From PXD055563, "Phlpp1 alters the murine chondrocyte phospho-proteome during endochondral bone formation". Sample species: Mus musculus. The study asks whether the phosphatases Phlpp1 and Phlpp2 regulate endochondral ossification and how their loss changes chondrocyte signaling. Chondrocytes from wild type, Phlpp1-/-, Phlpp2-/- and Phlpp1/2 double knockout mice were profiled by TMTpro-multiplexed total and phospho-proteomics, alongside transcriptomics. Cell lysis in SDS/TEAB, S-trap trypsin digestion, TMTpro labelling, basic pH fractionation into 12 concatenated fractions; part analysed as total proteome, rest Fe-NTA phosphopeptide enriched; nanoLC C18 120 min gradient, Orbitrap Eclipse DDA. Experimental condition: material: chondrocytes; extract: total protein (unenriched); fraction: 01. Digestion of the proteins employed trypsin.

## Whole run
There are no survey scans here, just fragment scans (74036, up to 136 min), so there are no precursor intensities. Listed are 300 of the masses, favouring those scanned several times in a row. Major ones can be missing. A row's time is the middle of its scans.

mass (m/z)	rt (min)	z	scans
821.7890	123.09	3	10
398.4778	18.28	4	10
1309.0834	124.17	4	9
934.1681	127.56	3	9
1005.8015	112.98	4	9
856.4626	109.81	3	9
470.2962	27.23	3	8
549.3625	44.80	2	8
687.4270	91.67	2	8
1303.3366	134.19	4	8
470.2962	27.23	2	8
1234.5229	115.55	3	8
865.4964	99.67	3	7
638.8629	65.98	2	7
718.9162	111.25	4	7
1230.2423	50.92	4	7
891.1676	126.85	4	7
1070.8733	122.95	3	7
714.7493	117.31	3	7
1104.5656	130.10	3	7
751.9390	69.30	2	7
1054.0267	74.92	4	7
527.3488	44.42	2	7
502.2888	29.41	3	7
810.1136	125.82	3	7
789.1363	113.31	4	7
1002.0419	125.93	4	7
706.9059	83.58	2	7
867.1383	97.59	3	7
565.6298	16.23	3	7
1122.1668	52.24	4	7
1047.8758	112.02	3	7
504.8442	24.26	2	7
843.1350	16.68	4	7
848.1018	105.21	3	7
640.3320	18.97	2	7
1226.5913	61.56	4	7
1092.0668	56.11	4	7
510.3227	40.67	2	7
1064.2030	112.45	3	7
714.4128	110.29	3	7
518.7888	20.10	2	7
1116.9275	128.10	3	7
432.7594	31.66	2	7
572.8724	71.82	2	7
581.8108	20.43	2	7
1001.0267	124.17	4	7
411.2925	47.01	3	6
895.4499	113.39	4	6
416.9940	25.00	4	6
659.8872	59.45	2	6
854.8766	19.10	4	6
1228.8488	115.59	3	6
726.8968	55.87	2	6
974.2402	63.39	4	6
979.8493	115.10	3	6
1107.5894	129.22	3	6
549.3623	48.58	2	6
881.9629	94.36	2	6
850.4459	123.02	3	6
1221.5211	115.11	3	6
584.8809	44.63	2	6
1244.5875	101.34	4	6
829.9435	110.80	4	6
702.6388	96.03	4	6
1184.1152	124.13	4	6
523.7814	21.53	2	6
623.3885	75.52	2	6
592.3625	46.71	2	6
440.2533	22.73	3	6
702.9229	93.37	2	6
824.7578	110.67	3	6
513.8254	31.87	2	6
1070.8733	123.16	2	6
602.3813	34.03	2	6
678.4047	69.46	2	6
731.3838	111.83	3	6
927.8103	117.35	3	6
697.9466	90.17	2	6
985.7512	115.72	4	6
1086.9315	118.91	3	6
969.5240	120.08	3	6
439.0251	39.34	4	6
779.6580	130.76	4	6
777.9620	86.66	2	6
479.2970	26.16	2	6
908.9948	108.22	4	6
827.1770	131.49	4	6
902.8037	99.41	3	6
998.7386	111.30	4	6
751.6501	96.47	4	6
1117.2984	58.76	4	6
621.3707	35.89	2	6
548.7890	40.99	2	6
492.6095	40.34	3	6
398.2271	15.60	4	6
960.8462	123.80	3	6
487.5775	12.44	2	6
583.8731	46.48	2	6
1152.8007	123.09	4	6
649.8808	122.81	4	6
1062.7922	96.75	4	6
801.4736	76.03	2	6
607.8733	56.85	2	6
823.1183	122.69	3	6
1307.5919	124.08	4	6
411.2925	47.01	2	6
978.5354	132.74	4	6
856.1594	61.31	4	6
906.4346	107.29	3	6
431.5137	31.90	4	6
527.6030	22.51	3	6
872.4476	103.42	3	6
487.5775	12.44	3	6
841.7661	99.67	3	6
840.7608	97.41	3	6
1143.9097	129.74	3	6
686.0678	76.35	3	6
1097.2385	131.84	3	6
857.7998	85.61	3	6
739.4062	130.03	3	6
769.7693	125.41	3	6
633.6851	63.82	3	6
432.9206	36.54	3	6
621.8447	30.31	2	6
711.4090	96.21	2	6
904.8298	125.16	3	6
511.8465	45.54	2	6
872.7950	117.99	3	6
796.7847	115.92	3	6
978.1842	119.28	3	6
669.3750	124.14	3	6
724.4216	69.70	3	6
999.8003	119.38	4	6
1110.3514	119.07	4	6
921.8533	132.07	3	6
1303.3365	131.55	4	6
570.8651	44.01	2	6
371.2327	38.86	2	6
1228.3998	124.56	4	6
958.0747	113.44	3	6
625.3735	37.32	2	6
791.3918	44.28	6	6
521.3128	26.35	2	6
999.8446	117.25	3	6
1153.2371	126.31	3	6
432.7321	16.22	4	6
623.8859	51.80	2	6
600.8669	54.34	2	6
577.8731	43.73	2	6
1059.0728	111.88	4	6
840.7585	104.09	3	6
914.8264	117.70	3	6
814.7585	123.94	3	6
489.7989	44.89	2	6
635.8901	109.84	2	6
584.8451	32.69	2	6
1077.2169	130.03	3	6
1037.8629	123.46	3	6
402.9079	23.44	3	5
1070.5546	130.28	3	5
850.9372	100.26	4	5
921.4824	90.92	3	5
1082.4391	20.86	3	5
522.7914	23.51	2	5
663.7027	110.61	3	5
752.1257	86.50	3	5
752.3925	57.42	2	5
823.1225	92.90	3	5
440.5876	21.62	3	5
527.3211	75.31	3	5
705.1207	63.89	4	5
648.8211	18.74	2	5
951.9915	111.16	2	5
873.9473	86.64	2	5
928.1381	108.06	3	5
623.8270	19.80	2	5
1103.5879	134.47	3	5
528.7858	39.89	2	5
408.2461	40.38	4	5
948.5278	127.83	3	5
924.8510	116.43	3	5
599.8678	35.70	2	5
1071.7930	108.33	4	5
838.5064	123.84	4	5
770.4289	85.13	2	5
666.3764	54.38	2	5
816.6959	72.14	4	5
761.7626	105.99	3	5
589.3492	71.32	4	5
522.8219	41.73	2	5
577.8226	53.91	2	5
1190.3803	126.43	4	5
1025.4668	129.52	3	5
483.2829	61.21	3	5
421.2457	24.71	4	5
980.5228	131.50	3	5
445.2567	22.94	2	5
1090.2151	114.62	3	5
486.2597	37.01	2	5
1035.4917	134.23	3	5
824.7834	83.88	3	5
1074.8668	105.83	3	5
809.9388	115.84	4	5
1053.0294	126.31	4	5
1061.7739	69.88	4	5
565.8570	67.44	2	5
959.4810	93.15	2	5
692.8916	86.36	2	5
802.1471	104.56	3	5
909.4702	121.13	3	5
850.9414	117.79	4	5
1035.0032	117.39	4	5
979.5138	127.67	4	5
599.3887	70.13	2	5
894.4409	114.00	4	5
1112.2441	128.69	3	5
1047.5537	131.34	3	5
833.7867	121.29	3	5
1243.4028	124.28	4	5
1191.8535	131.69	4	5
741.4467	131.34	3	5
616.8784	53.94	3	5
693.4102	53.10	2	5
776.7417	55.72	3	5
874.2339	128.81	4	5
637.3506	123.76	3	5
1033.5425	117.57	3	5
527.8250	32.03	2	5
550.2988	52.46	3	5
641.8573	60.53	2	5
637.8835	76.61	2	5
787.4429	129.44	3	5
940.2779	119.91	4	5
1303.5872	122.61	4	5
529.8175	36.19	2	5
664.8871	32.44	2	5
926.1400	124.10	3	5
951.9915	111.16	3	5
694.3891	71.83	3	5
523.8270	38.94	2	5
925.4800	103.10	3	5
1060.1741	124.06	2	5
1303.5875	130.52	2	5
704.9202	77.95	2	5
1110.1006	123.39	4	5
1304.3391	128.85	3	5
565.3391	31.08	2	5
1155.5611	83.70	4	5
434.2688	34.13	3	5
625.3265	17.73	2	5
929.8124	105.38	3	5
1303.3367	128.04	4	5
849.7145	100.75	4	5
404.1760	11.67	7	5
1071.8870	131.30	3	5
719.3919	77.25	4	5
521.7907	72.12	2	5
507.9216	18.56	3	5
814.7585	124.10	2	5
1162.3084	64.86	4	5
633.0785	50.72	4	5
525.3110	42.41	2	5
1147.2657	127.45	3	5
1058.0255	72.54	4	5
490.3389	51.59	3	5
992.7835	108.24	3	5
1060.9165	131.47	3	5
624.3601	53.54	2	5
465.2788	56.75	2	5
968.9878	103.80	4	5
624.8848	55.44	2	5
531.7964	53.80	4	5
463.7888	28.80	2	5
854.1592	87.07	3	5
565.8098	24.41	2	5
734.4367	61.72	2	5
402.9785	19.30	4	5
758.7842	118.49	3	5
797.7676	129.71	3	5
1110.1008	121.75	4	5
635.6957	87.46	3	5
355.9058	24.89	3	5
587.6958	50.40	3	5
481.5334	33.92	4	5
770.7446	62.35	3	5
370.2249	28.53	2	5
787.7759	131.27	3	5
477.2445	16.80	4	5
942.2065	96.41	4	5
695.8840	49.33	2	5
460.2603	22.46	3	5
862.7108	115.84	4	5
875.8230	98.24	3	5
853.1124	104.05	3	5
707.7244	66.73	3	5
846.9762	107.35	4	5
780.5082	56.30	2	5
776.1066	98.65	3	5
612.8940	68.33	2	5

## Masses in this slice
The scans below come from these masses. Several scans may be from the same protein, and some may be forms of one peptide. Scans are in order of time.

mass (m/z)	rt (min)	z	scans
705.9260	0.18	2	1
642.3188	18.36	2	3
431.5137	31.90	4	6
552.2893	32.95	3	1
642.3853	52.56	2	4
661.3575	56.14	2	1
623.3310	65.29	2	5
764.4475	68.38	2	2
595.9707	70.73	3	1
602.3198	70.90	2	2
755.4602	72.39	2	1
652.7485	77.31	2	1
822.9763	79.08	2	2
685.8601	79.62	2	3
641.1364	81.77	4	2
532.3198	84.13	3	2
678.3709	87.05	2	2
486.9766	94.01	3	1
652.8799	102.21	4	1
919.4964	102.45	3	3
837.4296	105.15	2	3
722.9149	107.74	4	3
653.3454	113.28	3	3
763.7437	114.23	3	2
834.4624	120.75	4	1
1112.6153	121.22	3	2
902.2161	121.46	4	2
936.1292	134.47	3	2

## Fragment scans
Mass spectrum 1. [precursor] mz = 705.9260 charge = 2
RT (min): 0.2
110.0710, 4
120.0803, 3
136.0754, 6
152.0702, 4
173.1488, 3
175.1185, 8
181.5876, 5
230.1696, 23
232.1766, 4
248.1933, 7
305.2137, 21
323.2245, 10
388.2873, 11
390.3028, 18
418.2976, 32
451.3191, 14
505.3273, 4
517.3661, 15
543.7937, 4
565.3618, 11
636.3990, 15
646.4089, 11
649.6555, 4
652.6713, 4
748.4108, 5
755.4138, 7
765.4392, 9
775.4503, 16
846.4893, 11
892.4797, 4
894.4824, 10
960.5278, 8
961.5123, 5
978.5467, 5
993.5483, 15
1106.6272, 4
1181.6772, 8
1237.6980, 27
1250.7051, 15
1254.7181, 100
Candidate: [TMTpro]-IVEEANK[TMTpro] (confidence 99%)
Protein: Heme oxygenase 2 (Hmox2, O70252)
Ion assignments: 451.3191 -> y(1) | 565.3618 -> y(2) | 636.3990 -> y(3) | 765.4392 -> y(4) | 894.4824 -> y(5) | 993.5483 -> y(6) | 418.2976 -> b(1) | 517.3661 -> b(2) | 646.4089 -> b(3) | 775.4503 -> b(4) | 846.4893 -> b(5) | 960.5278 -> b(6) | 748.4108 -> y(4)-NH3 | 390.3028 -> a(1) | 305.2137 -> cleaved tag

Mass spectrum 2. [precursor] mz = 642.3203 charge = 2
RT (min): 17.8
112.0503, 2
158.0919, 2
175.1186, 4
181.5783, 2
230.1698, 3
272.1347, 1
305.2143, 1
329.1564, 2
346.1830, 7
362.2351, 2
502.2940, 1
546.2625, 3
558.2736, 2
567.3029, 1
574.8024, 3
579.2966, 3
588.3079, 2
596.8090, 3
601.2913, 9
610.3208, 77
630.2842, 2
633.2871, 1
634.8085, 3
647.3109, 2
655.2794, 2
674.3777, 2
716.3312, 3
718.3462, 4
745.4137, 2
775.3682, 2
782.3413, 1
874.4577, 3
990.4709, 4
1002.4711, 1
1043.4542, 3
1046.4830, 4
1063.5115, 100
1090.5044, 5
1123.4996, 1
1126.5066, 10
Candidate: [TMTpro]-GGM[Oxidation]ATAEGNR (confidence 90%)
Protein: Nonsense-mediated mRNA decay factor SMG8 (Smg8, Q8VE18)
Ion assignments: 175.1186 -> y(1) | 346.1830 -> y(3) | 546.2625 -> y(5) | 647.3109 -> y(6) | 718.3462 -> y(7) | 362.2351 -> b(1) | 158.0919 -> y(1)-NH3 | 272.1347 -> y(2)-NH3 | 329.1564 -> y(3)-NH3 | 630.2842 -> y(6)-NH3 | 502.2940 -> b(3)-CH4SO | 674.3777 -> b(5)-CH4SO | 745.4137 -> b(6)-CH4SO | 874.4577 -> b(7)-CH4SO | 610.3208 -> p-CH4SO(2+) | 305.2143 -> cleaved tag

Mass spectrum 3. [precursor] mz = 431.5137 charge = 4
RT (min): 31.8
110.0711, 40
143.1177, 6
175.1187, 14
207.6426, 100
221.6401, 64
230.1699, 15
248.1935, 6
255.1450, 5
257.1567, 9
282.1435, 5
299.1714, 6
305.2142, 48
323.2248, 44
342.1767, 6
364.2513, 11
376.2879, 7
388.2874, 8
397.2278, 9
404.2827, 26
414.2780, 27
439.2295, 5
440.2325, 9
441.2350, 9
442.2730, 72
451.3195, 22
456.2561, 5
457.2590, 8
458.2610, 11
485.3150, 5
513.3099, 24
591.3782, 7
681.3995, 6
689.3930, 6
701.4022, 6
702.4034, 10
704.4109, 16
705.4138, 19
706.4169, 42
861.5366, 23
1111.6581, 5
Candidate: no reliable match

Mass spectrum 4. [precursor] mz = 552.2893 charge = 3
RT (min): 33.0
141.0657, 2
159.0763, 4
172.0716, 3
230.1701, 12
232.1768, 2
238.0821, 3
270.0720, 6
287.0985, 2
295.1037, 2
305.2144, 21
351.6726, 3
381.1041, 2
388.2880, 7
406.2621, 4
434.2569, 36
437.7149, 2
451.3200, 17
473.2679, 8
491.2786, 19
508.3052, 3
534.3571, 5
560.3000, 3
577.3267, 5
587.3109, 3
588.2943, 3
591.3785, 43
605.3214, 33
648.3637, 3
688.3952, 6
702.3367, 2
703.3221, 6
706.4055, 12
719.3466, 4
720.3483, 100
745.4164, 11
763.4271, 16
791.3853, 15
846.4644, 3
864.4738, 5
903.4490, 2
Candidate: [TMTpro]-EGNDATGDGT[Dehydrated]K[TMTpro] (confidence 90%)
Protein: Asparagine--tRNA ligase, cytoplasmic (Nars1, Q8BP47)
Ion assignments: 451.3200 -> y(1) | 534.3571 -> y(2) | 591.3785 -> y(3) | 706.4055 -> y(4) | 763.4271 -> y(5) | 864.4738 -> y(6) | 434.2569 -> b(1) | 491.2786 -> b(2) | 605.3214 -> b(3) | 720.3483 -> b(4) | 791.3853 -> b(5) | 688.3952 -> y(4)-H2O | 745.4164 -> y(5)-H2O | 846.4644 -> y(6)-H2O | 473.2679 -> b(2)-H2O | 587.3109 -> b(3)-H2O | 588.2943 -> b(3)-NH3 | 702.3367 -> b(4)-H2O | 703.3221 -> b(4)-NH3 | 406.2621 -> a(1) | 577.3267 -> a(3) | 141.0657 -> int GT[Dehydrated] | 159.0763 -> int TG | 172.0716 -> int GN | 287.0985 -> int GND | 305.2144 -> cleaved tag

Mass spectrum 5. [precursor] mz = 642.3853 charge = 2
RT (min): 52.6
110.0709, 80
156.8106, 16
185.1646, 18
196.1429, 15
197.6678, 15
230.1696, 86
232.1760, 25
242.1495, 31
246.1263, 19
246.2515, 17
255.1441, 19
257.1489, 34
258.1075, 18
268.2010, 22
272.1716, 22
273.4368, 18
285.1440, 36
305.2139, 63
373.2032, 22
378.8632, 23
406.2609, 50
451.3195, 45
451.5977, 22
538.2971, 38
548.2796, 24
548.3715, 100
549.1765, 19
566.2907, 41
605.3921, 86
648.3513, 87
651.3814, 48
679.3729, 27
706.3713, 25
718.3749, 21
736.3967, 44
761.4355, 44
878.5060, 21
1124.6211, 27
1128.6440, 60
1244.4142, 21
Candidate: [TMTpro]-VMGSGPK[TMTpro] (confidence 80%)
Protein: Nonsense-mediated mRNA decay factor SMG8 (Smg8, Q8VE18), if the peptide is right
Ion assignments: 451.3195 -> y(1) | 548.3715 -> y(2) | 605.3921 -> y(3) | 679.3729 -> b(4) | 736.3967 -> b(5) | 651.3814 -> a(4) | 305.2139 -> cleaved tag

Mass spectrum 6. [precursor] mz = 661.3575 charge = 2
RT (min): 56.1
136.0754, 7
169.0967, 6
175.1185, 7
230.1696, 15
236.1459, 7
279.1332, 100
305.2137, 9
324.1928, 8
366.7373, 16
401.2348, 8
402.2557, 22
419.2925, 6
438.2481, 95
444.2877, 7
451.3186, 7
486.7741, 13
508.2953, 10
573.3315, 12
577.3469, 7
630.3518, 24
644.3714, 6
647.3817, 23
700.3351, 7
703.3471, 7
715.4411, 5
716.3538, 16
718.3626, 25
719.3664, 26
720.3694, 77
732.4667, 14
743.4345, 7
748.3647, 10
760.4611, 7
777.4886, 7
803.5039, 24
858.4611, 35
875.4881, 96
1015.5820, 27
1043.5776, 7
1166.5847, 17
Candidate: [TMTpro]-REGIDPAPY (confidence 99%)
Protein: Asparagine--tRNA ligase, cytoplasmic (Nars1, Q8BP47)
Ion assignments: 279.1332 -> y(2) | 647.3817 -> b(3) | 760.4611 -> b(4) | 875.4881 -> b(5) | 438.2481 -> b(5)(2+) | 486.7741 -> b(6)(2+) | 1043.5776 -> b(7) | 573.3315 -> b(2)-NH3 | 630.3518 -> b(3)-NH3 | 743.4345 -> b(4)-NH3 | 858.4611 -> b(5)-NH3 | 732.4667 -> a(4) | 1015.5820 -> a(7) | 169.0967 -> int PA | 136.0754 -> imm Y | 305.2137 -> cleaved tag

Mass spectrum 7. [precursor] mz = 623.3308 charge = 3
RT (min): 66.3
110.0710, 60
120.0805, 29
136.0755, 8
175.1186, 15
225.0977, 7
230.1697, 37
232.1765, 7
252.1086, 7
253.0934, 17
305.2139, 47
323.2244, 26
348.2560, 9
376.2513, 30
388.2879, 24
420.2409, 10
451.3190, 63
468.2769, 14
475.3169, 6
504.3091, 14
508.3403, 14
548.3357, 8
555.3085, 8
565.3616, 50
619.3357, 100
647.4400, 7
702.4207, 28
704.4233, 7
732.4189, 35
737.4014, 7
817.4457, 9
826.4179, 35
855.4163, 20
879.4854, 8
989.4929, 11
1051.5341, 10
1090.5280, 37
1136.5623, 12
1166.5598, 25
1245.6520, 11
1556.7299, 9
Candidate: [TMTpro]-AQDLFGDDHNK[TMTpro] (confidence 99%)
Protein: Melanotransferrin (Meltf, Q9R0R1)
Ion assignments: 451.3190 -> y(1) | 565.3616 -> y(2) | 702.4207 -> y(3) | 817.4457 -> y(4) | 989.4929 -> y(6) | 1136.5623 -> y(7) | 376.2513 -> b(1) | 504.3091 -> b(2) | 619.3357 -> b(3) | 732.4189 -> b(4) | 879.4854 -> b(5) | 1051.5341 -> b(7) | 1166.5598 -> b(8) | 548.3357 -> y(2)-NH3 | 348.2560 -> a(1) | 704.4233 -> a(4) | 225.0977 -> int DH-CO | 252.1086 -> int HN | 253.0934 -> int DH | 110.0710 -> imm H | 120.0805 -> imm F | 305.2139 -> cleaved tag

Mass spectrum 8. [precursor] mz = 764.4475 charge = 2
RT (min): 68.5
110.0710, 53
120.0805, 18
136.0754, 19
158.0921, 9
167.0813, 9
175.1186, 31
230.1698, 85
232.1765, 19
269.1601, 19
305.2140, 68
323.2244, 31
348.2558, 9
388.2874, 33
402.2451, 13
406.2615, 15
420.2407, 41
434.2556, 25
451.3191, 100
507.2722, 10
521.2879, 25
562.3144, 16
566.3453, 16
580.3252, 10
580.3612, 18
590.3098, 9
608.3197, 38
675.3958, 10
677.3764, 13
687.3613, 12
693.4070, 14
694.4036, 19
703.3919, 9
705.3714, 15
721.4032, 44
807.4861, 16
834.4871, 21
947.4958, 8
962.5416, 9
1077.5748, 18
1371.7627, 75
Candidate: [TMTpro]-DSTLLQDK[TMTpro] (confidence 99%)
Protein: CAP-Gly domain-containing linker protein 2 (Clip2, Q9Z0H8)
Ion assignments: 451.3191 -> y(1) | 566.3453 -> y(2) | 694.4036 -> y(3) | 807.4861 -> y(4) | 420.2407 -> b(1) | 507.2722 -> b(2) | 608.3197 -> b(3) | 721.4032 -> b(4) | 834.4871 -> b(5) | 962.5416 -> b(6) | 1077.5748 -> b(7) | 677.3764 -> y(3)-NH3 | 590.3098 -> b(3)-H2O | 703.3919 -> b(4)-H2O | 580.3252 -> a(3) | 693.4070 -> a(4) | 305.2140 -> cleaved tag

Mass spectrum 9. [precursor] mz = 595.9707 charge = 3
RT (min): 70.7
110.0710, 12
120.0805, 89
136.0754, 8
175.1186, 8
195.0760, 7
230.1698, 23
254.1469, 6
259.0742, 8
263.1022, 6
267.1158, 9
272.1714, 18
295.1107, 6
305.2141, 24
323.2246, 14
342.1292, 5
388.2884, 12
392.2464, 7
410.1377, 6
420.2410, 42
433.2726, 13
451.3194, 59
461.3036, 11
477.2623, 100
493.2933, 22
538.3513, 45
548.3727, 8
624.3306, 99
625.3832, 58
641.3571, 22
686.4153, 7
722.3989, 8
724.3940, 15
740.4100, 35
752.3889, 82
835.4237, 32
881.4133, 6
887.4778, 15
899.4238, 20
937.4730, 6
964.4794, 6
Candidate: [TMTpro]-N[Deamidated]GFQM[Oxidation]FDSSK[TMTpro] (confidence 99%)
Protein: Melanotransferrin (Meltf, Q9R0R1)
Ion assignments: 451.3194 -> y(1) | 538.3513 -> y(2) | 625.3832 -> y(3) | 740.4100 -> y(4) | 887.4778 -> y(5) | 420.2410 -> b(1) | 477.2623 -> b(2) | 624.3306 -> b(3) | 752.3889 -> b(4) | 899.4238 -> b(5) | 722.3989 -> y(4)-H2O | 835.4237 -> b(5)-CH4SO | 881.4133 -> b(5)-H2O | 392.2464 -> a(1) | 724.3940 -> a(4) | 263.1022 -> int FD | 267.1158 -> int M[Oxidation]F-CO | 295.1107 -> int M[Oxidation]F | 410.1377 -> int M[Oxidation]FD | 120.0805 -> imm F | 305.2141 -> cleaved tag

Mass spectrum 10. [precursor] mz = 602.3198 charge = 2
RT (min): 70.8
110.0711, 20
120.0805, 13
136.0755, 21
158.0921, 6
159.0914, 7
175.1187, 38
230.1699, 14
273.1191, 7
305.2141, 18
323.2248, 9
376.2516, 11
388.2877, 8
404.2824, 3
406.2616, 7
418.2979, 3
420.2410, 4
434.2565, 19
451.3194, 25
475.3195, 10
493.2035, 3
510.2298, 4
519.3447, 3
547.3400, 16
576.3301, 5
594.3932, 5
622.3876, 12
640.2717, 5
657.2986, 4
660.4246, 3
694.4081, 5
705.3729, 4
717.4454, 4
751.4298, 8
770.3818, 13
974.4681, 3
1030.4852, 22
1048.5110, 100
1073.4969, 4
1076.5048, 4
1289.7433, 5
Candidate: [TMTpro]-EIFGYDR (confidence 99%)
Protein: Protein SPT2 homolog (Spty2d1, Q68FG3)
Ion assignments: 175.1187 -> y(1) | 510.2298 -> y(4) | 657.2986 -> y(5) | 770.3818 -> y(6) | 434.2565 -> b(1) | 547.3400 -> b(2) | 694.4081 -> b(3) | 751.4298 -> b(4) | 158.0921 -> y(1)-NH3 | 273.1191 -> y(2)-NH3 | 493.2035 -> y(4)-NH3 | 640.2717 -> y(5)-NH3 | 406.2616 -> a(1) | 519.3447 -> a(2) | 120.0805 -> imm F | 136.0755 -> imm Y | 305.2141 -> cleaved tag

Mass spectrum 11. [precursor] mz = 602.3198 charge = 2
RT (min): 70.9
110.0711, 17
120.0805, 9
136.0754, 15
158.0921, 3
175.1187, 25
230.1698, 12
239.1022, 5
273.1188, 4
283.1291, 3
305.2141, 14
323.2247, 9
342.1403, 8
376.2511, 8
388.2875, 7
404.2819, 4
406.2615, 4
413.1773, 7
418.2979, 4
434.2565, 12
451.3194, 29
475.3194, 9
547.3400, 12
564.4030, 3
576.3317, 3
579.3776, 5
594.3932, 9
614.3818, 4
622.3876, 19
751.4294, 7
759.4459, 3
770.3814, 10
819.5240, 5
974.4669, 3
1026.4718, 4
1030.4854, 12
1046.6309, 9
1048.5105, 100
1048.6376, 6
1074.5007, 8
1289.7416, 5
The same precursor as scan 10 and at about the same time. Shared peaks include scan 10's b(1), b(2), b(4), y(1) and y(6).
Candidate: [TMTpro]-EIFGYDR (confidence 95%)
Protein: Protein SPT2 homolog (Spty2d1, Q68FG3)
Ion assignments: 175.1187 -> y(1) | 770.3814 -> y(6) | 434.2565 -> b(1) | 547.3400 -> b(2) | 751.4294 -> b(4) | 158.0921 -> y(1)-NH3 | 273.1188 -> y(2)-NH3 | 406.2615 -> a(1) | 120.0805 -> imm F | 136.0754 -> imm Y | 305.2141 -> cleaved tag

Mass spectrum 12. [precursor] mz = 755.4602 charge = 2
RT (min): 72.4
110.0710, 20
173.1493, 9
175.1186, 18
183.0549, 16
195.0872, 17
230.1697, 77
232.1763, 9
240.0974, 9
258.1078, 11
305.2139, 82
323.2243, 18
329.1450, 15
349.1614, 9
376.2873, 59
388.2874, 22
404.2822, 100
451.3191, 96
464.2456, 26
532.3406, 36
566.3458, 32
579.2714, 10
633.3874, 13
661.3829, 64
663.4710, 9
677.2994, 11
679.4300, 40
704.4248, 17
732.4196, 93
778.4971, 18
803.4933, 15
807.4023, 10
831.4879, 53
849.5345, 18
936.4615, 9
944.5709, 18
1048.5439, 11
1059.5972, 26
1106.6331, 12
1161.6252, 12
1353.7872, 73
Candidate: [TMTpro]-VQEAVLDK[TMTpro] (confidence 99%)
Protein: Golgi phosphoprotein 3 (Golph3, Q9CRA5)
Ion assignments: 451.3191 -> y(1) | 566.3458 -> y(2) | 679.4300 -> y(3) | 778.4971 -> y(4) | 849.5345 -> y(5) | 1106.6331 -> y(7) | 404.2822 -> b(1) | 532.3406 -> b(2) | 661.3829 -> b(3) | 732.4196 -> b(4) | 831.4879 -> b(5) | 944.5709 -> b(6) | 1059.5972 -> b(7) | 376.2873 -> a(1) | 633.3874 -> a(3) | 704.4248 -> a(4) | 803.4933 -> a(5) | 240.0974 -> int QE-H2O | 258.1078 -> int QE | 329.1450 -> int QEA | 305.2139 -> cleaved tag

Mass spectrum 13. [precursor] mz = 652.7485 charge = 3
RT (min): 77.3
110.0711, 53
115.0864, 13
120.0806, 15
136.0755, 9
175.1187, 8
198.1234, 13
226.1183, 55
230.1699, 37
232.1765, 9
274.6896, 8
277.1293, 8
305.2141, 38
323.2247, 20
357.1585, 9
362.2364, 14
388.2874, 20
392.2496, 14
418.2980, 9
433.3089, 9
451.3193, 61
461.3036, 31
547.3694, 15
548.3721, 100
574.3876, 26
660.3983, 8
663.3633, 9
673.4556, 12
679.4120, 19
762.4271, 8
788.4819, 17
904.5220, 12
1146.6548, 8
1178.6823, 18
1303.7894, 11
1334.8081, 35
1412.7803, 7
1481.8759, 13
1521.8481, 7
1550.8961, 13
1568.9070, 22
Candidate: [TMTpro]-K[TMTpro]IVAELQDK[TMTpro] (confidence 60%)
Protein: von Willebrand factor A domain-containing protein 5A (Vwa5a, Q99KC8), if the peptide is right
Ion assignments: 451.3193 -> y(1) | 433.3089 -> y(1)-H2O | 305.2141 -> cleaved tag
Looks chimeric with: [TMTpro]-GVIVDK[TMTpro]DFSHPQMPK[TMTpro] (4+), giving 461.3036 -> b(2) | 548.3721 -> y(2) | 574.3876 -> b(3) | 673.4556 -> b(4) | 679.4120 -> y(3) | 788.4819 -> b(5) | 904.5220 -> y(5)

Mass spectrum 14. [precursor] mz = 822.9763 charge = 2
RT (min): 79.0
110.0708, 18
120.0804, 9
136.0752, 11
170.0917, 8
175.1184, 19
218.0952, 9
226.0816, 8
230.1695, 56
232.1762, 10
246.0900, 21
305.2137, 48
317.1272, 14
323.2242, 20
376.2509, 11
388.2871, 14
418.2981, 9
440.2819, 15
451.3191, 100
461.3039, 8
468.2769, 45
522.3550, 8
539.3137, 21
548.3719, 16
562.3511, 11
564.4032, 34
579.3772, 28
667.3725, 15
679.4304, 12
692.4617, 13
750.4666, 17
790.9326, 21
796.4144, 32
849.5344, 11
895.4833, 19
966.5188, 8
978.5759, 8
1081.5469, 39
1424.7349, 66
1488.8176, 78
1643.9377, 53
Candidate: [TMTpro]-YAQEVADLK[TMTpro] (confidence 99%)
Protein: CAP-Gly domain-containing linker protein 2 (Clip2, Q9Z0H8)
Ion assignments: 451.3191 -> y(1) | 564.4032 -> y(2) | 679.4304 -> y(3) | 750.4666 -> y(4) | 849.5344 -> y(5) | 978.5759 -> y(6) | 468.2769 -> b(1) | 539.3137 -> b(2) | 667.3725 -> b(3) | 796.4144 -> b(4) | 895.4833 -> b(5) | 966.5188 -> b(6) | 1081.5469 -> b(7) | 440.2819 -> a(1) | 136.0752 -> imm Y | 305.2137 -> cleaved tag

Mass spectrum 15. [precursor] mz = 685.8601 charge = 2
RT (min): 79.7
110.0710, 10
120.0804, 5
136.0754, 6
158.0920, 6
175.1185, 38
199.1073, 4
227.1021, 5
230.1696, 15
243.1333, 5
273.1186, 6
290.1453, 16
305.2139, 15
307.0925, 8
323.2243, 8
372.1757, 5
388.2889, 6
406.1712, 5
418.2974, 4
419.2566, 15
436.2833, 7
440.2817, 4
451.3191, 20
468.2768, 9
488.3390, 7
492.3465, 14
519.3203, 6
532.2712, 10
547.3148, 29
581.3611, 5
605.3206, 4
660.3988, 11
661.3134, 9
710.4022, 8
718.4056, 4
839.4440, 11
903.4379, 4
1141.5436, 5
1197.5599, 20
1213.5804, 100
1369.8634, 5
Candidate: [TMTpro]-YLEELEDR (confidence 99%)
Protein: Protein misato homolog 1 (Msto1, Q2YDW2)
Ion assignments: 175.1185 -> y(1) | 290.1453 -> y(2) | 532.2712 -> y(4) | 661.3134 -> y(5) | 903.4379 -> y(7) | 468.2768 -> b(1) | 581.3611 -> b(2) | 710.4022 -> b(3) | 839.4440 -> b(4) | 158.0920 -> y(1)-NH3 | 273.1186 -> y(2)-NH3 | 440.2817 -> a(1) | 372.1757 -> int LEE | 136.0754 -> imm Y | 305.2139 -> cleaved tag

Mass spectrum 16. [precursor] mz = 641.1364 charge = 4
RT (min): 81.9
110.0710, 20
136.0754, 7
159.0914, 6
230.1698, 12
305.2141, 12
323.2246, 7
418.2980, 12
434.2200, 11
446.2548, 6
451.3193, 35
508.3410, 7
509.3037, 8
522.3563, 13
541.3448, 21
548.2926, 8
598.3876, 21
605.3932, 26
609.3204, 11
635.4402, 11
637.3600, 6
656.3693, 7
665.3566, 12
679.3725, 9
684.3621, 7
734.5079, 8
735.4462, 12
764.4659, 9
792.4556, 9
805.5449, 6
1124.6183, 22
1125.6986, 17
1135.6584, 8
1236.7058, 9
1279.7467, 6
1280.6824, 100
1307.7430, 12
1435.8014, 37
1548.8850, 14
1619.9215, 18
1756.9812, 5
Candidate: [TMTpro]-K[TMTpro]GPEDTAQLAHAVLAK[TMTpro] (confidence 99%)
Protein: Syntaxin-binding protein 2 (Stxbp2, Q64324)
Ion assignments: 451.3193 -> y(1) | 522.3563 -> y(2) | 635.4402 -> y(3) | 734.5079 -> y(4) | 805.5449 -> y(5) | 1135.6584 -> b(5) | 1236.7058 -> b(6) | 1307.7430 -> b(7) | 1435.8014 -> b(8) | 1548.8850 -> b(9) | 1619.9215 -> b(10) | 1756.9812 -> b(11) | 1279.7467 -> a(7) | 110.0710 -> imm H | 305.2141 -> cleaved tag

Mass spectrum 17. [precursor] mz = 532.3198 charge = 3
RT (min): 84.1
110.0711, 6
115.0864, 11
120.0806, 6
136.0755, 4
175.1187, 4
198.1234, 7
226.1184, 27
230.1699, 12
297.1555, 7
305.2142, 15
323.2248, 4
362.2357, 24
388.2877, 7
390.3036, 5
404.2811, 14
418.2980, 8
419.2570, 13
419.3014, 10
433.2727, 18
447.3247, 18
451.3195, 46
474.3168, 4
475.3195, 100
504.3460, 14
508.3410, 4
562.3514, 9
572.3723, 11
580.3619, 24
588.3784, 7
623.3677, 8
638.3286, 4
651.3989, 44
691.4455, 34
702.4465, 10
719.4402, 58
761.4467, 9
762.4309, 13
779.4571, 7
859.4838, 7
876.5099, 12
Candidate: [TMTpro]-GLPFPQAEK[TMTpro] (confidence 99%)
Protein: Protein SPT2 homolog (Spty2d1, Q68FG3)
Ion assignments: 451.3195 -> y(1) | 580.3619 -> y(2) | 651.3989 -> y(3) | 779.4571 -> y(4) | 876.5099 -> y(5) | 362.2357 -> b(1) | 475.3195 -> b(2) | 572.3723 -> b(3) | 719.4402 -> b(4) | 562.3514 -> y(2)-H2O | 761.4467 -> y(4)-H2O | 762.4309 -> y(4)-NH3 | 859.4838 -> y(5)-NH3 | 447.3247 -> a(2) | 691.4455 -> a(4) | 198.1234 -> int PQ-CO | 226.1184 -> int PQ | 297.1555 -> int PQA | 120.0806 -> imm F | 305.2142 -> cleaved tag

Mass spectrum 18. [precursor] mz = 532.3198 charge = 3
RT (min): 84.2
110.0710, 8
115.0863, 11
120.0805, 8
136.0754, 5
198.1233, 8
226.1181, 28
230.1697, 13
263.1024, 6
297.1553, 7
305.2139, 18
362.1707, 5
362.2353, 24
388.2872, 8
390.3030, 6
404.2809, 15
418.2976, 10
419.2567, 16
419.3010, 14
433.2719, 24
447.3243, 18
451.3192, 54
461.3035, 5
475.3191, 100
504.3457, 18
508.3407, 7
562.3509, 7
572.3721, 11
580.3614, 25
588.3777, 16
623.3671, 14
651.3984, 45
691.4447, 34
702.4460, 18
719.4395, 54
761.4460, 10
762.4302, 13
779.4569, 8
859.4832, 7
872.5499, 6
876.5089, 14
Same precursor as scan 17 and at about the same time. Shared peaks include scan 17's b(2), b(3), b(4), y(1), y(2), y(3), y(4) and y(5).
Candidate: [TMTpro]-GLPFPQAEK[TMTpro] (confidence 99%)
Protein: Protein SPT2 homolog (Spty2d1, Q68FG3)
Ion assignments: 451.3192 -> y(1) | 580.3614 -> y(2) | 651.3984 -> y(3) | 779.4569 -> y(4) | 876.5089 -> y(5) | 362.2353 -> b(1) | 475.3191 -> b(2) | 572.3721 -> b(3) | 719.4395 -> b(4) | 562.3509 -> y(2)-H2O | 761.4460 -> y(4)-H2O | 762.4302 -> y(4)-NH3 | 859.4832 -> y(5)-NH3 | 447.3243 -> a(2) | 691.4447 -> a(4) | 198.1233 -> int PQ-CO | 226.1181 -> int PQ | 297.1553 -> int PQA | 120.0805 -> imm F | 305.2139 -> cleaved tag

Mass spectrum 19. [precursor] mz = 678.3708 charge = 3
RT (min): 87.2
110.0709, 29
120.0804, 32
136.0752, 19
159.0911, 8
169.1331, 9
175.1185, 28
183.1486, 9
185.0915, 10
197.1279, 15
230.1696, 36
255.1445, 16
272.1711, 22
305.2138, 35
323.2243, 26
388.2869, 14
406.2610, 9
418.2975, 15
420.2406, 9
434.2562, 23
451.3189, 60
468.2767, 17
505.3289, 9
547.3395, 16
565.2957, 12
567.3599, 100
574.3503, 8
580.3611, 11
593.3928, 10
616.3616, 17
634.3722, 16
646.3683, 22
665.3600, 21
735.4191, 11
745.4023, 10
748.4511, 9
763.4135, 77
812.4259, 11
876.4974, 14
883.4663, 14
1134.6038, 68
Candidate: [TMTpro]-ELSEITTAEADPVVPR selected as M+2 (confidence 99%)
Protein: Hamartin (Tsc1, Q9EP53)
Ion assignments: 175.1185 -> y(1) | 272.1711 -> y(2) | 567.3599 -> y(5) | 434.2562 -> b(1) | 547.3395 -> b(2) | 634.3722 -> b(3) | 763.4135 -> b(4) | 876.4974 -> b(5) | 255.1445 -> y(2)-NH3 | 665.3600 -> y(6)-NH3 | 735.4191 -> y(7)-H2O | 616.3616 -> b(3)-H2O | 745.4023 -> b(4)-H2O | 406.2610 -> a(1) | 169.1331 -> int PV-CO | 197.1279 -> int PV | 305.2138 -> cleaved tag

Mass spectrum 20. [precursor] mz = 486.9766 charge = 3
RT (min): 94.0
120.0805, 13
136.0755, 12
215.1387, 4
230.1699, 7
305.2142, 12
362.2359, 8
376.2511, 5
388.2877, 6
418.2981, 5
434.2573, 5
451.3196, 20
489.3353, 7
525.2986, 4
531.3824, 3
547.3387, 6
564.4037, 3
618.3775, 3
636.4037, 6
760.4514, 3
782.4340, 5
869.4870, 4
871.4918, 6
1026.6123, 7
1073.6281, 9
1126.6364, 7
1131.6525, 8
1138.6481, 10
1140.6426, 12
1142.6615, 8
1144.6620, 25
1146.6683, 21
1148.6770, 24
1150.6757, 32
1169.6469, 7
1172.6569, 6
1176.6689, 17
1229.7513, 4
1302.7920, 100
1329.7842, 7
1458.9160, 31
Candidate: [TMTpro]-GLVGEIIK[TMTpro] plus a sodium ion in place of a proton (+21.982 Da), site not determined (confidence 40%)
Protein: Nucleoside diphosphate kinase (Nme1nme2, E9PZF0) (or a close relative), if the peptide is right
Ion assignments: 451.3196 -> y(1) | 564.4037 -> y(2) | 362.2359 -> b(1) | 782.4340 -> b(5) | 434.2573 -> y(5)-H2O(2+) | 1458.9160 -> p | 305.2142 -> cleaved tag

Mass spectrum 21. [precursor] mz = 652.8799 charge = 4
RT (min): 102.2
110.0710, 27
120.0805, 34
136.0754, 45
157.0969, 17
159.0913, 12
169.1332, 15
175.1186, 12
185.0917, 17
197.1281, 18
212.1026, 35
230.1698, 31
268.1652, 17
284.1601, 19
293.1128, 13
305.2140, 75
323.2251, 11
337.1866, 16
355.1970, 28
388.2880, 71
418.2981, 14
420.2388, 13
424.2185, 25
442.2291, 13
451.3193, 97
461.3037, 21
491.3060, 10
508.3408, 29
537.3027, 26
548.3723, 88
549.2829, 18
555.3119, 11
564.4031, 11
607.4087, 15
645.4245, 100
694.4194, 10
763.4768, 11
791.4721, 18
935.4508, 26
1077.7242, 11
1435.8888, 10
Candidate: SPVASIVYELNPNFK[TMTpro]PPK[TMTpro] (confidence 99%)
Protein: Asparagine--tRNA ligase, cytoplasmic (Nars1, Q8BP47)
Ion assignments: 451.3193 -> y(1) | 548.3723 -> y(2) | 645.4245 -> y(3) | 1077.7242 -> y(4) | 1435.8888 -> y(7) | 185.0917 -> b(2) | 284.1601 -> b(3) | 355.1970 -> b(4) | 442.2291 -> b(5) | 555.3119 -> b(6) | 337.1866 -> b(4)-H2O | 424.2185 -> b(5)-H2O | 537.3027 -> b(6)-H2O | 157.0969 -> a(2) | 169.1332 -> int PV-CO | 197.1281 -> int PV | 212.1026 -> int NP | 268.1652 -> int PVA | 293.1128 -> int YE | 694.4194 -> int NFK[TMTpro] | 791.4721 -> int PNFK[TMTpro] | 120.0805 -> imm F | 136.0754 -> imm Y | 305.2140 -> cleaved tag

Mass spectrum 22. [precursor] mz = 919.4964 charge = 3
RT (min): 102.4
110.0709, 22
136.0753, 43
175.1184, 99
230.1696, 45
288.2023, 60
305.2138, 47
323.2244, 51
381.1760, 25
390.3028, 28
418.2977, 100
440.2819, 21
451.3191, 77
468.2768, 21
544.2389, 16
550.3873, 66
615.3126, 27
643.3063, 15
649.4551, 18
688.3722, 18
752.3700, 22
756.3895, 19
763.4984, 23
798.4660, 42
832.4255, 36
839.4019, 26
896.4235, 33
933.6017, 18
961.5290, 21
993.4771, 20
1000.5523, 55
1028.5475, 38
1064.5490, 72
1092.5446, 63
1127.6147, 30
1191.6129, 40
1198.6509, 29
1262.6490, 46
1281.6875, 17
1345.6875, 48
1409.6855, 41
Candidate: [TMTpro]-YM[Oxidation]HSGPVVAM[Oxidation]VWEGLNVVK[TMTpro] (confidence 99%)
Protein: Nucleoside diphosphate kinase (Nme1nme2, E9PZF0)
Ion assignments: 451.3191 -> y(1) | 550.3873 -> y(2) | 649.4551 -> y(3) | 763.4984 -> y(4) | 933.6017 -> y(6) | 468.2768 -> b(1) | 615.3126 -> b(2) | 752.3700 -> b(3) | 839.4019 -> b(4) | 896.4235 -> b(5) | 993.4771 -> b(6) | 1092.5446 -> b(7) | 1191.6129 -> b(8) | 1262.6490 -> b(9) | 1409.6855 -> b(10) | 688.3722 -> b(3)-CH4SO | 832.4255 -> b(5)-CH4SO | 1028.5475 -> b(7)-CH4SO | 1127.6147 -> b(8)-CH4SO | 1198.6509 -> b(9)-CH4SO | 1345.6875 -> b(10)-CH4SO | 440.2819 -> a(1) | 1064.5490 -> a(7) | 110.0709 -> imm H | 136.0753 -> imm Y | 305.2138 -> cleaved tag

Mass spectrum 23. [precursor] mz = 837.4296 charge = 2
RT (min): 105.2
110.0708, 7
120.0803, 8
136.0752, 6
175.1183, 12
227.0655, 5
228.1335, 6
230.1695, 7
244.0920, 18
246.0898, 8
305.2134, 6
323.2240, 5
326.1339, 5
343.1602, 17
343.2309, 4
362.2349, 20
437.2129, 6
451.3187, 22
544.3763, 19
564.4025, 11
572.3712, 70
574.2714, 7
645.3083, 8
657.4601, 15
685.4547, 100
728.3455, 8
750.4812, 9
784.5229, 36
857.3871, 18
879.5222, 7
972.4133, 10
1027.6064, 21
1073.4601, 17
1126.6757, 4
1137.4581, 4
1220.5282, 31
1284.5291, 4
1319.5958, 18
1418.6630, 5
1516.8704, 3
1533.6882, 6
Candidate: MNYSDAIEWLK[TMTpro] (confidence 90%)
Protein: Asparagine--tRNA ligase, cytoplasmic (Nars1, Q8BP47)
Ion assignments: 451.3187 -> y(1) | 564.4025 -> y(2) | 750.4812 -> y(3) | 879.5222 -> y(4) | 246.0898 -> b(2) | 136.0752 -> imm Y | 305.2134 -> cleaved tag

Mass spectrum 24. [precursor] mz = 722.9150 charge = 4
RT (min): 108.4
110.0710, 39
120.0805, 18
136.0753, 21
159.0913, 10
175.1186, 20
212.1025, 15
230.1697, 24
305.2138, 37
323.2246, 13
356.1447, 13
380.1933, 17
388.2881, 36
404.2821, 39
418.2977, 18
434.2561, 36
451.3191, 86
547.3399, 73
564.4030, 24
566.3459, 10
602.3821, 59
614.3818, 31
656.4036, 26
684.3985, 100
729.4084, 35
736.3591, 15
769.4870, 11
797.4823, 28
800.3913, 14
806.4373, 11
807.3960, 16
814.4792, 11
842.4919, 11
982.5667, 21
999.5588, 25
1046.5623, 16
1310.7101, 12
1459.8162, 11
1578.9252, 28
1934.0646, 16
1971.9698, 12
Candidate: [TMTpro]-EIHLW[Oxidation]FK[TMTpro]PEELIDYK[TMTpro] (confidence 90%)
Protein: Nucleoside diphosphate kinase (Nme1nme2, E9PZF0)
Ion assignments: 451.3191 -> y(1) | 614.3818 -> y(2) | 729.4084 -> y(3) | 842.4919 -> y(4) | 1310.7101 -> y(8) | 434.2561 -> b(1) | 547.3399 -> b(2) | 684.3985 -> b(3) | 797.4823 -> b(4) | 999.5588 -> b(5) | 1578.9252 -> b(7) | 1934.0646 -> b(10) | 656.4036 -> a(3) | 769.4870 -> a(4) | 356.1447 -> int PEE | 110.0710 -> imm H | 120.0805 -> imm F | 136.0753 -> imm Y | 159.0913 -> imm W | 305.2138 -> cleaved tag

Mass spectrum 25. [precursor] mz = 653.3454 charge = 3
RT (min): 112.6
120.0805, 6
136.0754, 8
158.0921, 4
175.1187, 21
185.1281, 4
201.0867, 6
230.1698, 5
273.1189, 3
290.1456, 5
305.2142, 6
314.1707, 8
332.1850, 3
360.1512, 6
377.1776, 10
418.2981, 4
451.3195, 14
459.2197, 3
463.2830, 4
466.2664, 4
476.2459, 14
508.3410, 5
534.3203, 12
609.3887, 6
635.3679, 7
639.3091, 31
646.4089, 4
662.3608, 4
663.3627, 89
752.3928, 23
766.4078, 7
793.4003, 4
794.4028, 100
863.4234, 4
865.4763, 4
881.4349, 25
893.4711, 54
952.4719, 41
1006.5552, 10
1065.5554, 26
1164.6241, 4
Candidate: [TMTpro]-GTAEMVLAELYVSDR (confidence 99%)
Protein: Asparagine--tRNA ligase, cytoplasmic (Nars1, Q8BP47)
Ion assignments: 175.1187 -> y(1) | 290.1456 -> y(2) | 377.1776 -> y(3) | 476.2459 -> y(4) | 639.3091 -> y(5) | 752.3928 -> y(6) | 881.4349 -> y(7) | 952.4719 -> y(8) | 1065.5554 -> y(9) | 1164.6241 -> y(10) | 463.2830 -> b(2) | 534.3203 -> b(3) | 663.3627 -> b(4) | 794.4028 -> b(5) | 893.4711 -> b(6) | 1006.5552 -> b(7) | 158.0921 -> y(1)-NH3 | 273.1189 -> y(2)-NH3 | 360.1512 -> y(3)-NH3 | 459.2197 -> y(4)-NH3 | 863.4234 -> y(7)-H2O | 635.3679 -> a(4) | 766.4078 -> a(5) | 865.4763 -> a(6) | 185.1281 -> int LA | 201.0867 -> int AE | 314.1707 -> int LAE | 136.0754 -> imm Y | 305.2142 -> cleaved tag

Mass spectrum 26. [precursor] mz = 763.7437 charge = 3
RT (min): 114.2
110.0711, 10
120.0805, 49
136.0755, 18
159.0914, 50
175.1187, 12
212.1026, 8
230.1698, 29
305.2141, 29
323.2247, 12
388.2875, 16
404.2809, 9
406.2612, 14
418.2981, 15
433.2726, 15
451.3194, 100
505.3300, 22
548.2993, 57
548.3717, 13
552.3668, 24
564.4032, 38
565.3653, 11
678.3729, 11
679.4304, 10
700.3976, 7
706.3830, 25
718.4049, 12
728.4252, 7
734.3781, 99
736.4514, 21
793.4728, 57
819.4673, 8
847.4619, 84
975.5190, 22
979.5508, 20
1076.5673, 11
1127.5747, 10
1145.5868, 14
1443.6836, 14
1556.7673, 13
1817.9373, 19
Candidate: [TMTpro]-QDWLQTSFWGGDLK[TMTpro] (confidence 99%)
Protein: Dipeptidyl peptidase 2 (Dpp7, Q9ET22)
Ion assignments: 451.3194 -> y(1) | 564.4032 -> y(2) | 679.4304 -> y(3) | 736.4514 -> y(4) | 793.4728 -> y(5) | 979.5508 -> y(6) | 433.2726 -> b(1) | 548.2993 -> b(2) | 734.3781 -> b(3) | 847.4619 -> b(4) | 975.5190 -> b(5) | 1076.5673 -> b(6) | 1145.5868 -> b(7)-H2O | 706.3830 -> a(3) | 819.4673 -> a(4) | 120.0805 -> imm F | 159.0914 -> imm W | 305.2141 -> cleaved tag

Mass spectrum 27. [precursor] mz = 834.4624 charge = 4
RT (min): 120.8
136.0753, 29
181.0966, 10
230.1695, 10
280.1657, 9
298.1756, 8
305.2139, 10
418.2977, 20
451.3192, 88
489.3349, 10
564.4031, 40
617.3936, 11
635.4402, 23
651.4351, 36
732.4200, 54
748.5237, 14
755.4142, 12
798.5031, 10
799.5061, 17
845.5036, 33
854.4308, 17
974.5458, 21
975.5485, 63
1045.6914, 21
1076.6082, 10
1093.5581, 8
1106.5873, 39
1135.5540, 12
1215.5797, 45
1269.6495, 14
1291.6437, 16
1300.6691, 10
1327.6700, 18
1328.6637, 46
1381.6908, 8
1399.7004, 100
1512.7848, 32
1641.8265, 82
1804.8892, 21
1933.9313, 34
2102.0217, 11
Candidate: [TMTpro]-VDIDDHTDLAIEYEVSAVPTVLAIK[TMTpro] (confidence 99%)
Protein: Thioredoxin, mitochondrial (Txn2, P97493)
Ion assignments: 451.3192 -> y(1) | 564.4031 -> y(2) | 635.4402 -> y(3) | 748.5237 -> y(4) | 1045.6914 -> y(7) | 1215.5797 -> b(8) | 1328.6637 -> b(9) | 1399.7004 -> b(10) | 1512.7848 -> b(11) | 1641.8265 -> b(12) | 1804.8892 -> b(13) | 1933.9313 -> b(14) | 1381.6908 -> b(10)-H2O | 2102.0217 -> b(16)-H2O | 1300.6691 -> a(9) | 280.1657 -> int VPT-H2O | 298.1756 -> int VPT | 136.0753 -> imm Y | 305.2139 -> cleaved tag
Looks chimeric with: [TMTpro]-IAQDLEMYGVNYFSIK[TMTpro] (3+), giving 489.3349 -> b(2) | 617.3936 -> b(3) | 651.4351 -> y(3) | 732.4200 -> b(4) | 798.5031 -> y(4) | 845.5036 -> b(5) | 974.5458 -> b(6)

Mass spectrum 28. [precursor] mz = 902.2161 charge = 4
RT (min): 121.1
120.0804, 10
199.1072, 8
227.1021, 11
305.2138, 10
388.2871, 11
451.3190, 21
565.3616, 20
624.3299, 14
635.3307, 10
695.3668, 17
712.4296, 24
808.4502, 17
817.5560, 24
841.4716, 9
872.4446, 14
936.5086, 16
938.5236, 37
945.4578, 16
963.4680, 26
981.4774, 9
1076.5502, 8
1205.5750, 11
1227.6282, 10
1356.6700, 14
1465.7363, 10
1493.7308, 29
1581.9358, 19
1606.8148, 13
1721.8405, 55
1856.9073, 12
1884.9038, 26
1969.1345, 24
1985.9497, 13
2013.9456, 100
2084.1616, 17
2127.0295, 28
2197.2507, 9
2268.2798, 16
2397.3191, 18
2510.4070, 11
Candidate: [TMTpro]-GFDALQYQEHLDYEIVQSLNPEFNK[TMTpro] (confidence 99%)
Protein: RNA cytidine acetyltransferase (Nat10, Q8K224)
Ion assignments: 451.3190 -> y(1) | 565.3616 -> y(2) | 712.4296 -> y(3) | 841.4716 -> y(4) | 938.5236 -> y(5) | 624.3299 -> b(3) | 695.3668 -> b(4) | 808.4502 -> b(5) | 936.5086 -> b(6) | 1227.6282 -> b(8) | 1356.6700 -> b(9) | 1493.7308 -> b(10) | 1606.8148 -> b(11) | 1721.8405 -> b(12) | 1884.9038 -> b(13) | 2013.9456 -> b(14) | 2127.0295 -> b(15) | 1465.7363 -> a(10) | 1856.9073 -> a(13) | 1985.9497 -> a(14) | 199.1072 -> int PE-CO | 227.1021 -> int PE | 120.0804 -> imm F | 305.2138 -> cleaved tag
Looks chimeric with: [TMTpro]-DGSASGTTLLEALDC[Carbamidomethyl]ILPPTRPTDK[TMTpro]PLR (4+), giving 635.3307 -> b(4) | 817.5560 -> y(4) | 981.4774 -> b(8) | 1581.9358 -> y(11)

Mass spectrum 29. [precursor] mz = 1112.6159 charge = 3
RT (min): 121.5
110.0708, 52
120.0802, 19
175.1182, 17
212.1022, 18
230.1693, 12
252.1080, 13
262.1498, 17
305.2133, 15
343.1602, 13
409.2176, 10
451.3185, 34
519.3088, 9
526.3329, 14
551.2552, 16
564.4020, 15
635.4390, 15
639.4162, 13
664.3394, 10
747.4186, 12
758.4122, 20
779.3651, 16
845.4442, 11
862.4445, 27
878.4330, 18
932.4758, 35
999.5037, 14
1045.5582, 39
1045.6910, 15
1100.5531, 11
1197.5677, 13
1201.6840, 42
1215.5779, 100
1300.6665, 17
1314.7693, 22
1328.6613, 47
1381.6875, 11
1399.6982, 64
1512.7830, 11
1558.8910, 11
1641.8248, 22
Candidate: [TMTpro]-VDIDDHTDLAIEYEVSAVPTVLAIK[TMTpro] selected as M+1 (confidence 99%)
Protein: Thioredoxin, mitochondrial (Txn2, P97493)
Ion assignments: 451.3185 -> y(1) | 564.4020 -> y(2) | 635.4390 -> y(3) | 1045.6910 -> y(7) | 519.3088 -> b(2) | 747.4186 -> b(4) | 862.4445 -> b(5) | 999.5037 -> b(6) | 1100.5531 -> b(7) | 1215.5779 -> b(8) | 1328.6613 -> b(9) | 1399.6982 -> b(10) | 1512.7830 -> b(11) | 1641.8248 -> b(12) | 1197.5677 -> b(8)-H2O | 1381.6875 -> b(10)-H2O | 1300.6665 -> a(9) | 110.0708 -> imm H | 305.2133 -> cleaved tag

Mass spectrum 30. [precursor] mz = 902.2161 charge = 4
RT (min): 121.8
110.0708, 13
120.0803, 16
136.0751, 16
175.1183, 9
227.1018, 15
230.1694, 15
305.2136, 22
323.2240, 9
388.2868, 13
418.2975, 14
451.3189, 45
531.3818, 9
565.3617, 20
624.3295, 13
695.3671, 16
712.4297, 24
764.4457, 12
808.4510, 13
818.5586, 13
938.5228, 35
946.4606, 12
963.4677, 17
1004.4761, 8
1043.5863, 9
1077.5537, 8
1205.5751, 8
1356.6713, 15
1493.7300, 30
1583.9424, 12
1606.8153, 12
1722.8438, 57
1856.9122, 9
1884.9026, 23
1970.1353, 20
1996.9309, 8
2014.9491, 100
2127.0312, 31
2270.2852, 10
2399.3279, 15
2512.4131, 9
The same precursor as scan 28. Recurring here: that scan's b(10), b(11), b(13), b(15), y(1), y(2), y(3) and y(5).
Candidate: [TMTpro]-GFDALQYQEHLDYEIVQSLNPEFNK[TMTpro] (confidence 99%)
Protein: RNA cytidine acetyltransferase (Nat10, Q8K224)
Ion assignments: 451.3189 -> y(1) | 565.3617 -> y(2) | 712.4297 -> y(3) | 938.5228 -> y(5) | 624.3295 -> b(3) | 695.3671 -> b(4) | 808.4510 -> b(5) | 1356.6713 -> b(9) | 1493.7300 -> b(10) | 1606.8153 -> b(11) | 1884.9026 -> b(13) | 2127.0312 -> b(15) | 1996.9309 -> b(14)-NH3 | 1856.9122 -> a(13) | 227.1018 -> int PE | 110.0708 -> imm H | 120.0803 -> imm F | 136.0751 -> imm Y | 305.2136 -> cleaved tag

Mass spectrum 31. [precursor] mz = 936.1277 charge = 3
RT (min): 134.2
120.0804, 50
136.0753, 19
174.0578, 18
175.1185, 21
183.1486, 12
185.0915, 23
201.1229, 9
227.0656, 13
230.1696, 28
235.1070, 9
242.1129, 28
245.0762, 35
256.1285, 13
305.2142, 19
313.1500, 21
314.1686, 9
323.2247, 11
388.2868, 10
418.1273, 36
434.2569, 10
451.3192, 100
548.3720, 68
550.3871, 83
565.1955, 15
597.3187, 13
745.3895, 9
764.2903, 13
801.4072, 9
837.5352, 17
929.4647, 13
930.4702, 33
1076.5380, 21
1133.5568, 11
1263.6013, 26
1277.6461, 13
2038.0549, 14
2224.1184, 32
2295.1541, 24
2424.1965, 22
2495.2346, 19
Candidate: [Acetyl]-MEDFQASEETAFVVDEVSSIVK[TMTpro] (confidence 90%)
Protein: Dynein light chain Tctex-type 1 (Dynlt1, P51807)
Ion assignments: 451.3192 -> y(1) | 550.3871 -> y(2) | 837.5352 -> y(5) | 174.0578 -> b(1) | 418.1273 -> b(3) | 565.1955 -> b(4) | 764.2903 -> b(6) | 314.1686 -> int VVD | 120.0804 -> imm F | 305.2142 -> cleaved tag
Looks chimeric with: [TMTpro]-EYFGQFGEIEAIELPIDPK[TMTpro] (3+), giving 548.3720 -> y(2) | 597.3187 -> b(2) | 801.4072 -> b(4) | 929.4647 -> b(5) | 1076.5380 -> b(6) | 1133.5568 -> b(7)

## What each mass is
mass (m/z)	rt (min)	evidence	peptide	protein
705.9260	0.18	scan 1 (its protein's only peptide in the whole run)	[TMTpro]-IVEEANK[TMTpro]	Hmox2 (rests on one peptide)
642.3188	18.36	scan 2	[TMTpro]-GGM[Oxidation]ATAEGNR	Smg8
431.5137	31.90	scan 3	unknown	-
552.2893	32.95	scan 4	[TMTpro]-EGNDATGDGT[Dehydrated]K[TMTpro]	Nars1
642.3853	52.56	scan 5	[TMTpro]-VMGSGPK[TMTpro] (uncertain)	Smg8, if the peptide is right
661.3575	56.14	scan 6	[TMTpro]-REGIDPAPY	Nars1
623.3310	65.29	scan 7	[TMTpro]-AQDLFGDDHNK[TMTpro]	Meltf
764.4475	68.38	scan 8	[TMTpro]-DSTLLQDK[TMTpro]	Clip2
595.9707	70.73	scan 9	[TMTpro]-N[Deamidated]GFQM[Oxidation]FDSSK[TMTpro]	Meltf
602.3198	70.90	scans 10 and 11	[TMTpro]-EIFGYDR	Spty2d1
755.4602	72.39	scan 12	[TMTpro]-VQEAVLDK[TMTpro]	Golph3
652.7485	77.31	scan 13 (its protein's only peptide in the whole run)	[TMTpro]-K[TMTpro]IVAELQDK[TMTpro] (uncertain)	Vwa5a, if the peptide is right (rests on one peptide)
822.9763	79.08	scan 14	[TMTpro]-YAQEVADLK[TMTpro]	Clip2
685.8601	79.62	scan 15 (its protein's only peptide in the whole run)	[TMTpro]-YLEELEDR	Msto1 (rests on one peptide)
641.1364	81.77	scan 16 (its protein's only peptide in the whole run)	[TMTpro]-K[TMTpro]GPEDTAQLAHAVLAK[TMTpro]	Stxbp2 (rests on one peptide)
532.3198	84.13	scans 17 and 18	[TMTpro]-GLPFPQAEK[TMTpro]	Spty2d1
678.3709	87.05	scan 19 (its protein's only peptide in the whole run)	[TMTpro]-ELSEITTAEADPVVPR selected as M+2	Tsc1 (rests on one peptide)
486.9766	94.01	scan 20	[TMTpro]-GLVGEIIK[TMTpro], carrying a sodium ion in place of a proton (+21.982 Da) at an undetermined site (only a guess)	Nme1nme2 (or a close relative), if the peptide is right
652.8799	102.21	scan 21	SPVASIVYELNPNFK[TMTpro]PPK[TMTpro]	Nars1
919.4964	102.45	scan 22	[TMTpro]-YM[Oxidation]HSGPVVAM[Oxidation]VWEGLNVVK[TMTpro]	Nme1nme2
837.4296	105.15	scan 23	MNYSDAIEWLK[TMTpro]	Nars1
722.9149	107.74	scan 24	[TMTpro]-EIHLW[Oxidation]FK[TMTpro]PEELIDYK[TMTpro]	Nme1nme2
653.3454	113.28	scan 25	[TMTpro]-GTAEMVLAELYVSDR	Nars1
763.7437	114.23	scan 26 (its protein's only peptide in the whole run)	[TMTpro]-QDWLQTSFWGGDLK[TMTpro]	Dpp7 (rests on one peptide)
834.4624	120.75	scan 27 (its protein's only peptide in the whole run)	[TMTpro]-VDIDDHTDLAIEYEVSAVPTVLAIK[TMTpro]	Txn2 (rests on one peptide)
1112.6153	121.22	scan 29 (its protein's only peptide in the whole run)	[TMTpro]-VDIDDHTDLAIEYEVSAVPTVLAIK[TMTpro] selected as M+1	Txn2 (rests on one peptide)
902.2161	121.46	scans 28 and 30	[TMTpro]-GFDALQYQEHLDYEIVQSLNPEFNK[TMTpro]	Nat10
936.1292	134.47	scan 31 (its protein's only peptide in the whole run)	[Acetyl]-MEDFQASEETAFVVDEVSSIVK[TMTpro]	Dynlt1 (rests on one peptide)

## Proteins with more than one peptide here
- Scans 4, 6, 21, 23 and 25: 5 peptides of Asparagine--tRNA ligase, cytoplasmic (Nars1, Q8BP47). These scans cover residues 8-33, 379-396, 402-412 and 502-510 of its 559 residues.
- Scans 7 and 9: 2 peptides of Melanotransferrin (Meltf, Q9R0R1). These scans cover residues 645-665 of its 738 residues.
- Scans 8 and 14: 2 peptides of CAP-Gly domain-containing linker protein 2 (Clip2, Q9Z0H8). These scans cover residues 560-567 and 589-597 of its 1047 residues.
- Scans 10, 11, 17 and 18: 2 peptides of Protein SPT2 homolog (Spty2d1, Q68FG3). These scans cover residues 254-262 and 618-624 of its 682 residues.
- Scans 22 and 24: 2 peptides of Nucleoside diphosphate kinase (Nme1nme2, E9PZF0). These scans cover residues 67-85 and 244-258 of its 267 residues. Scan 20 may belong here too.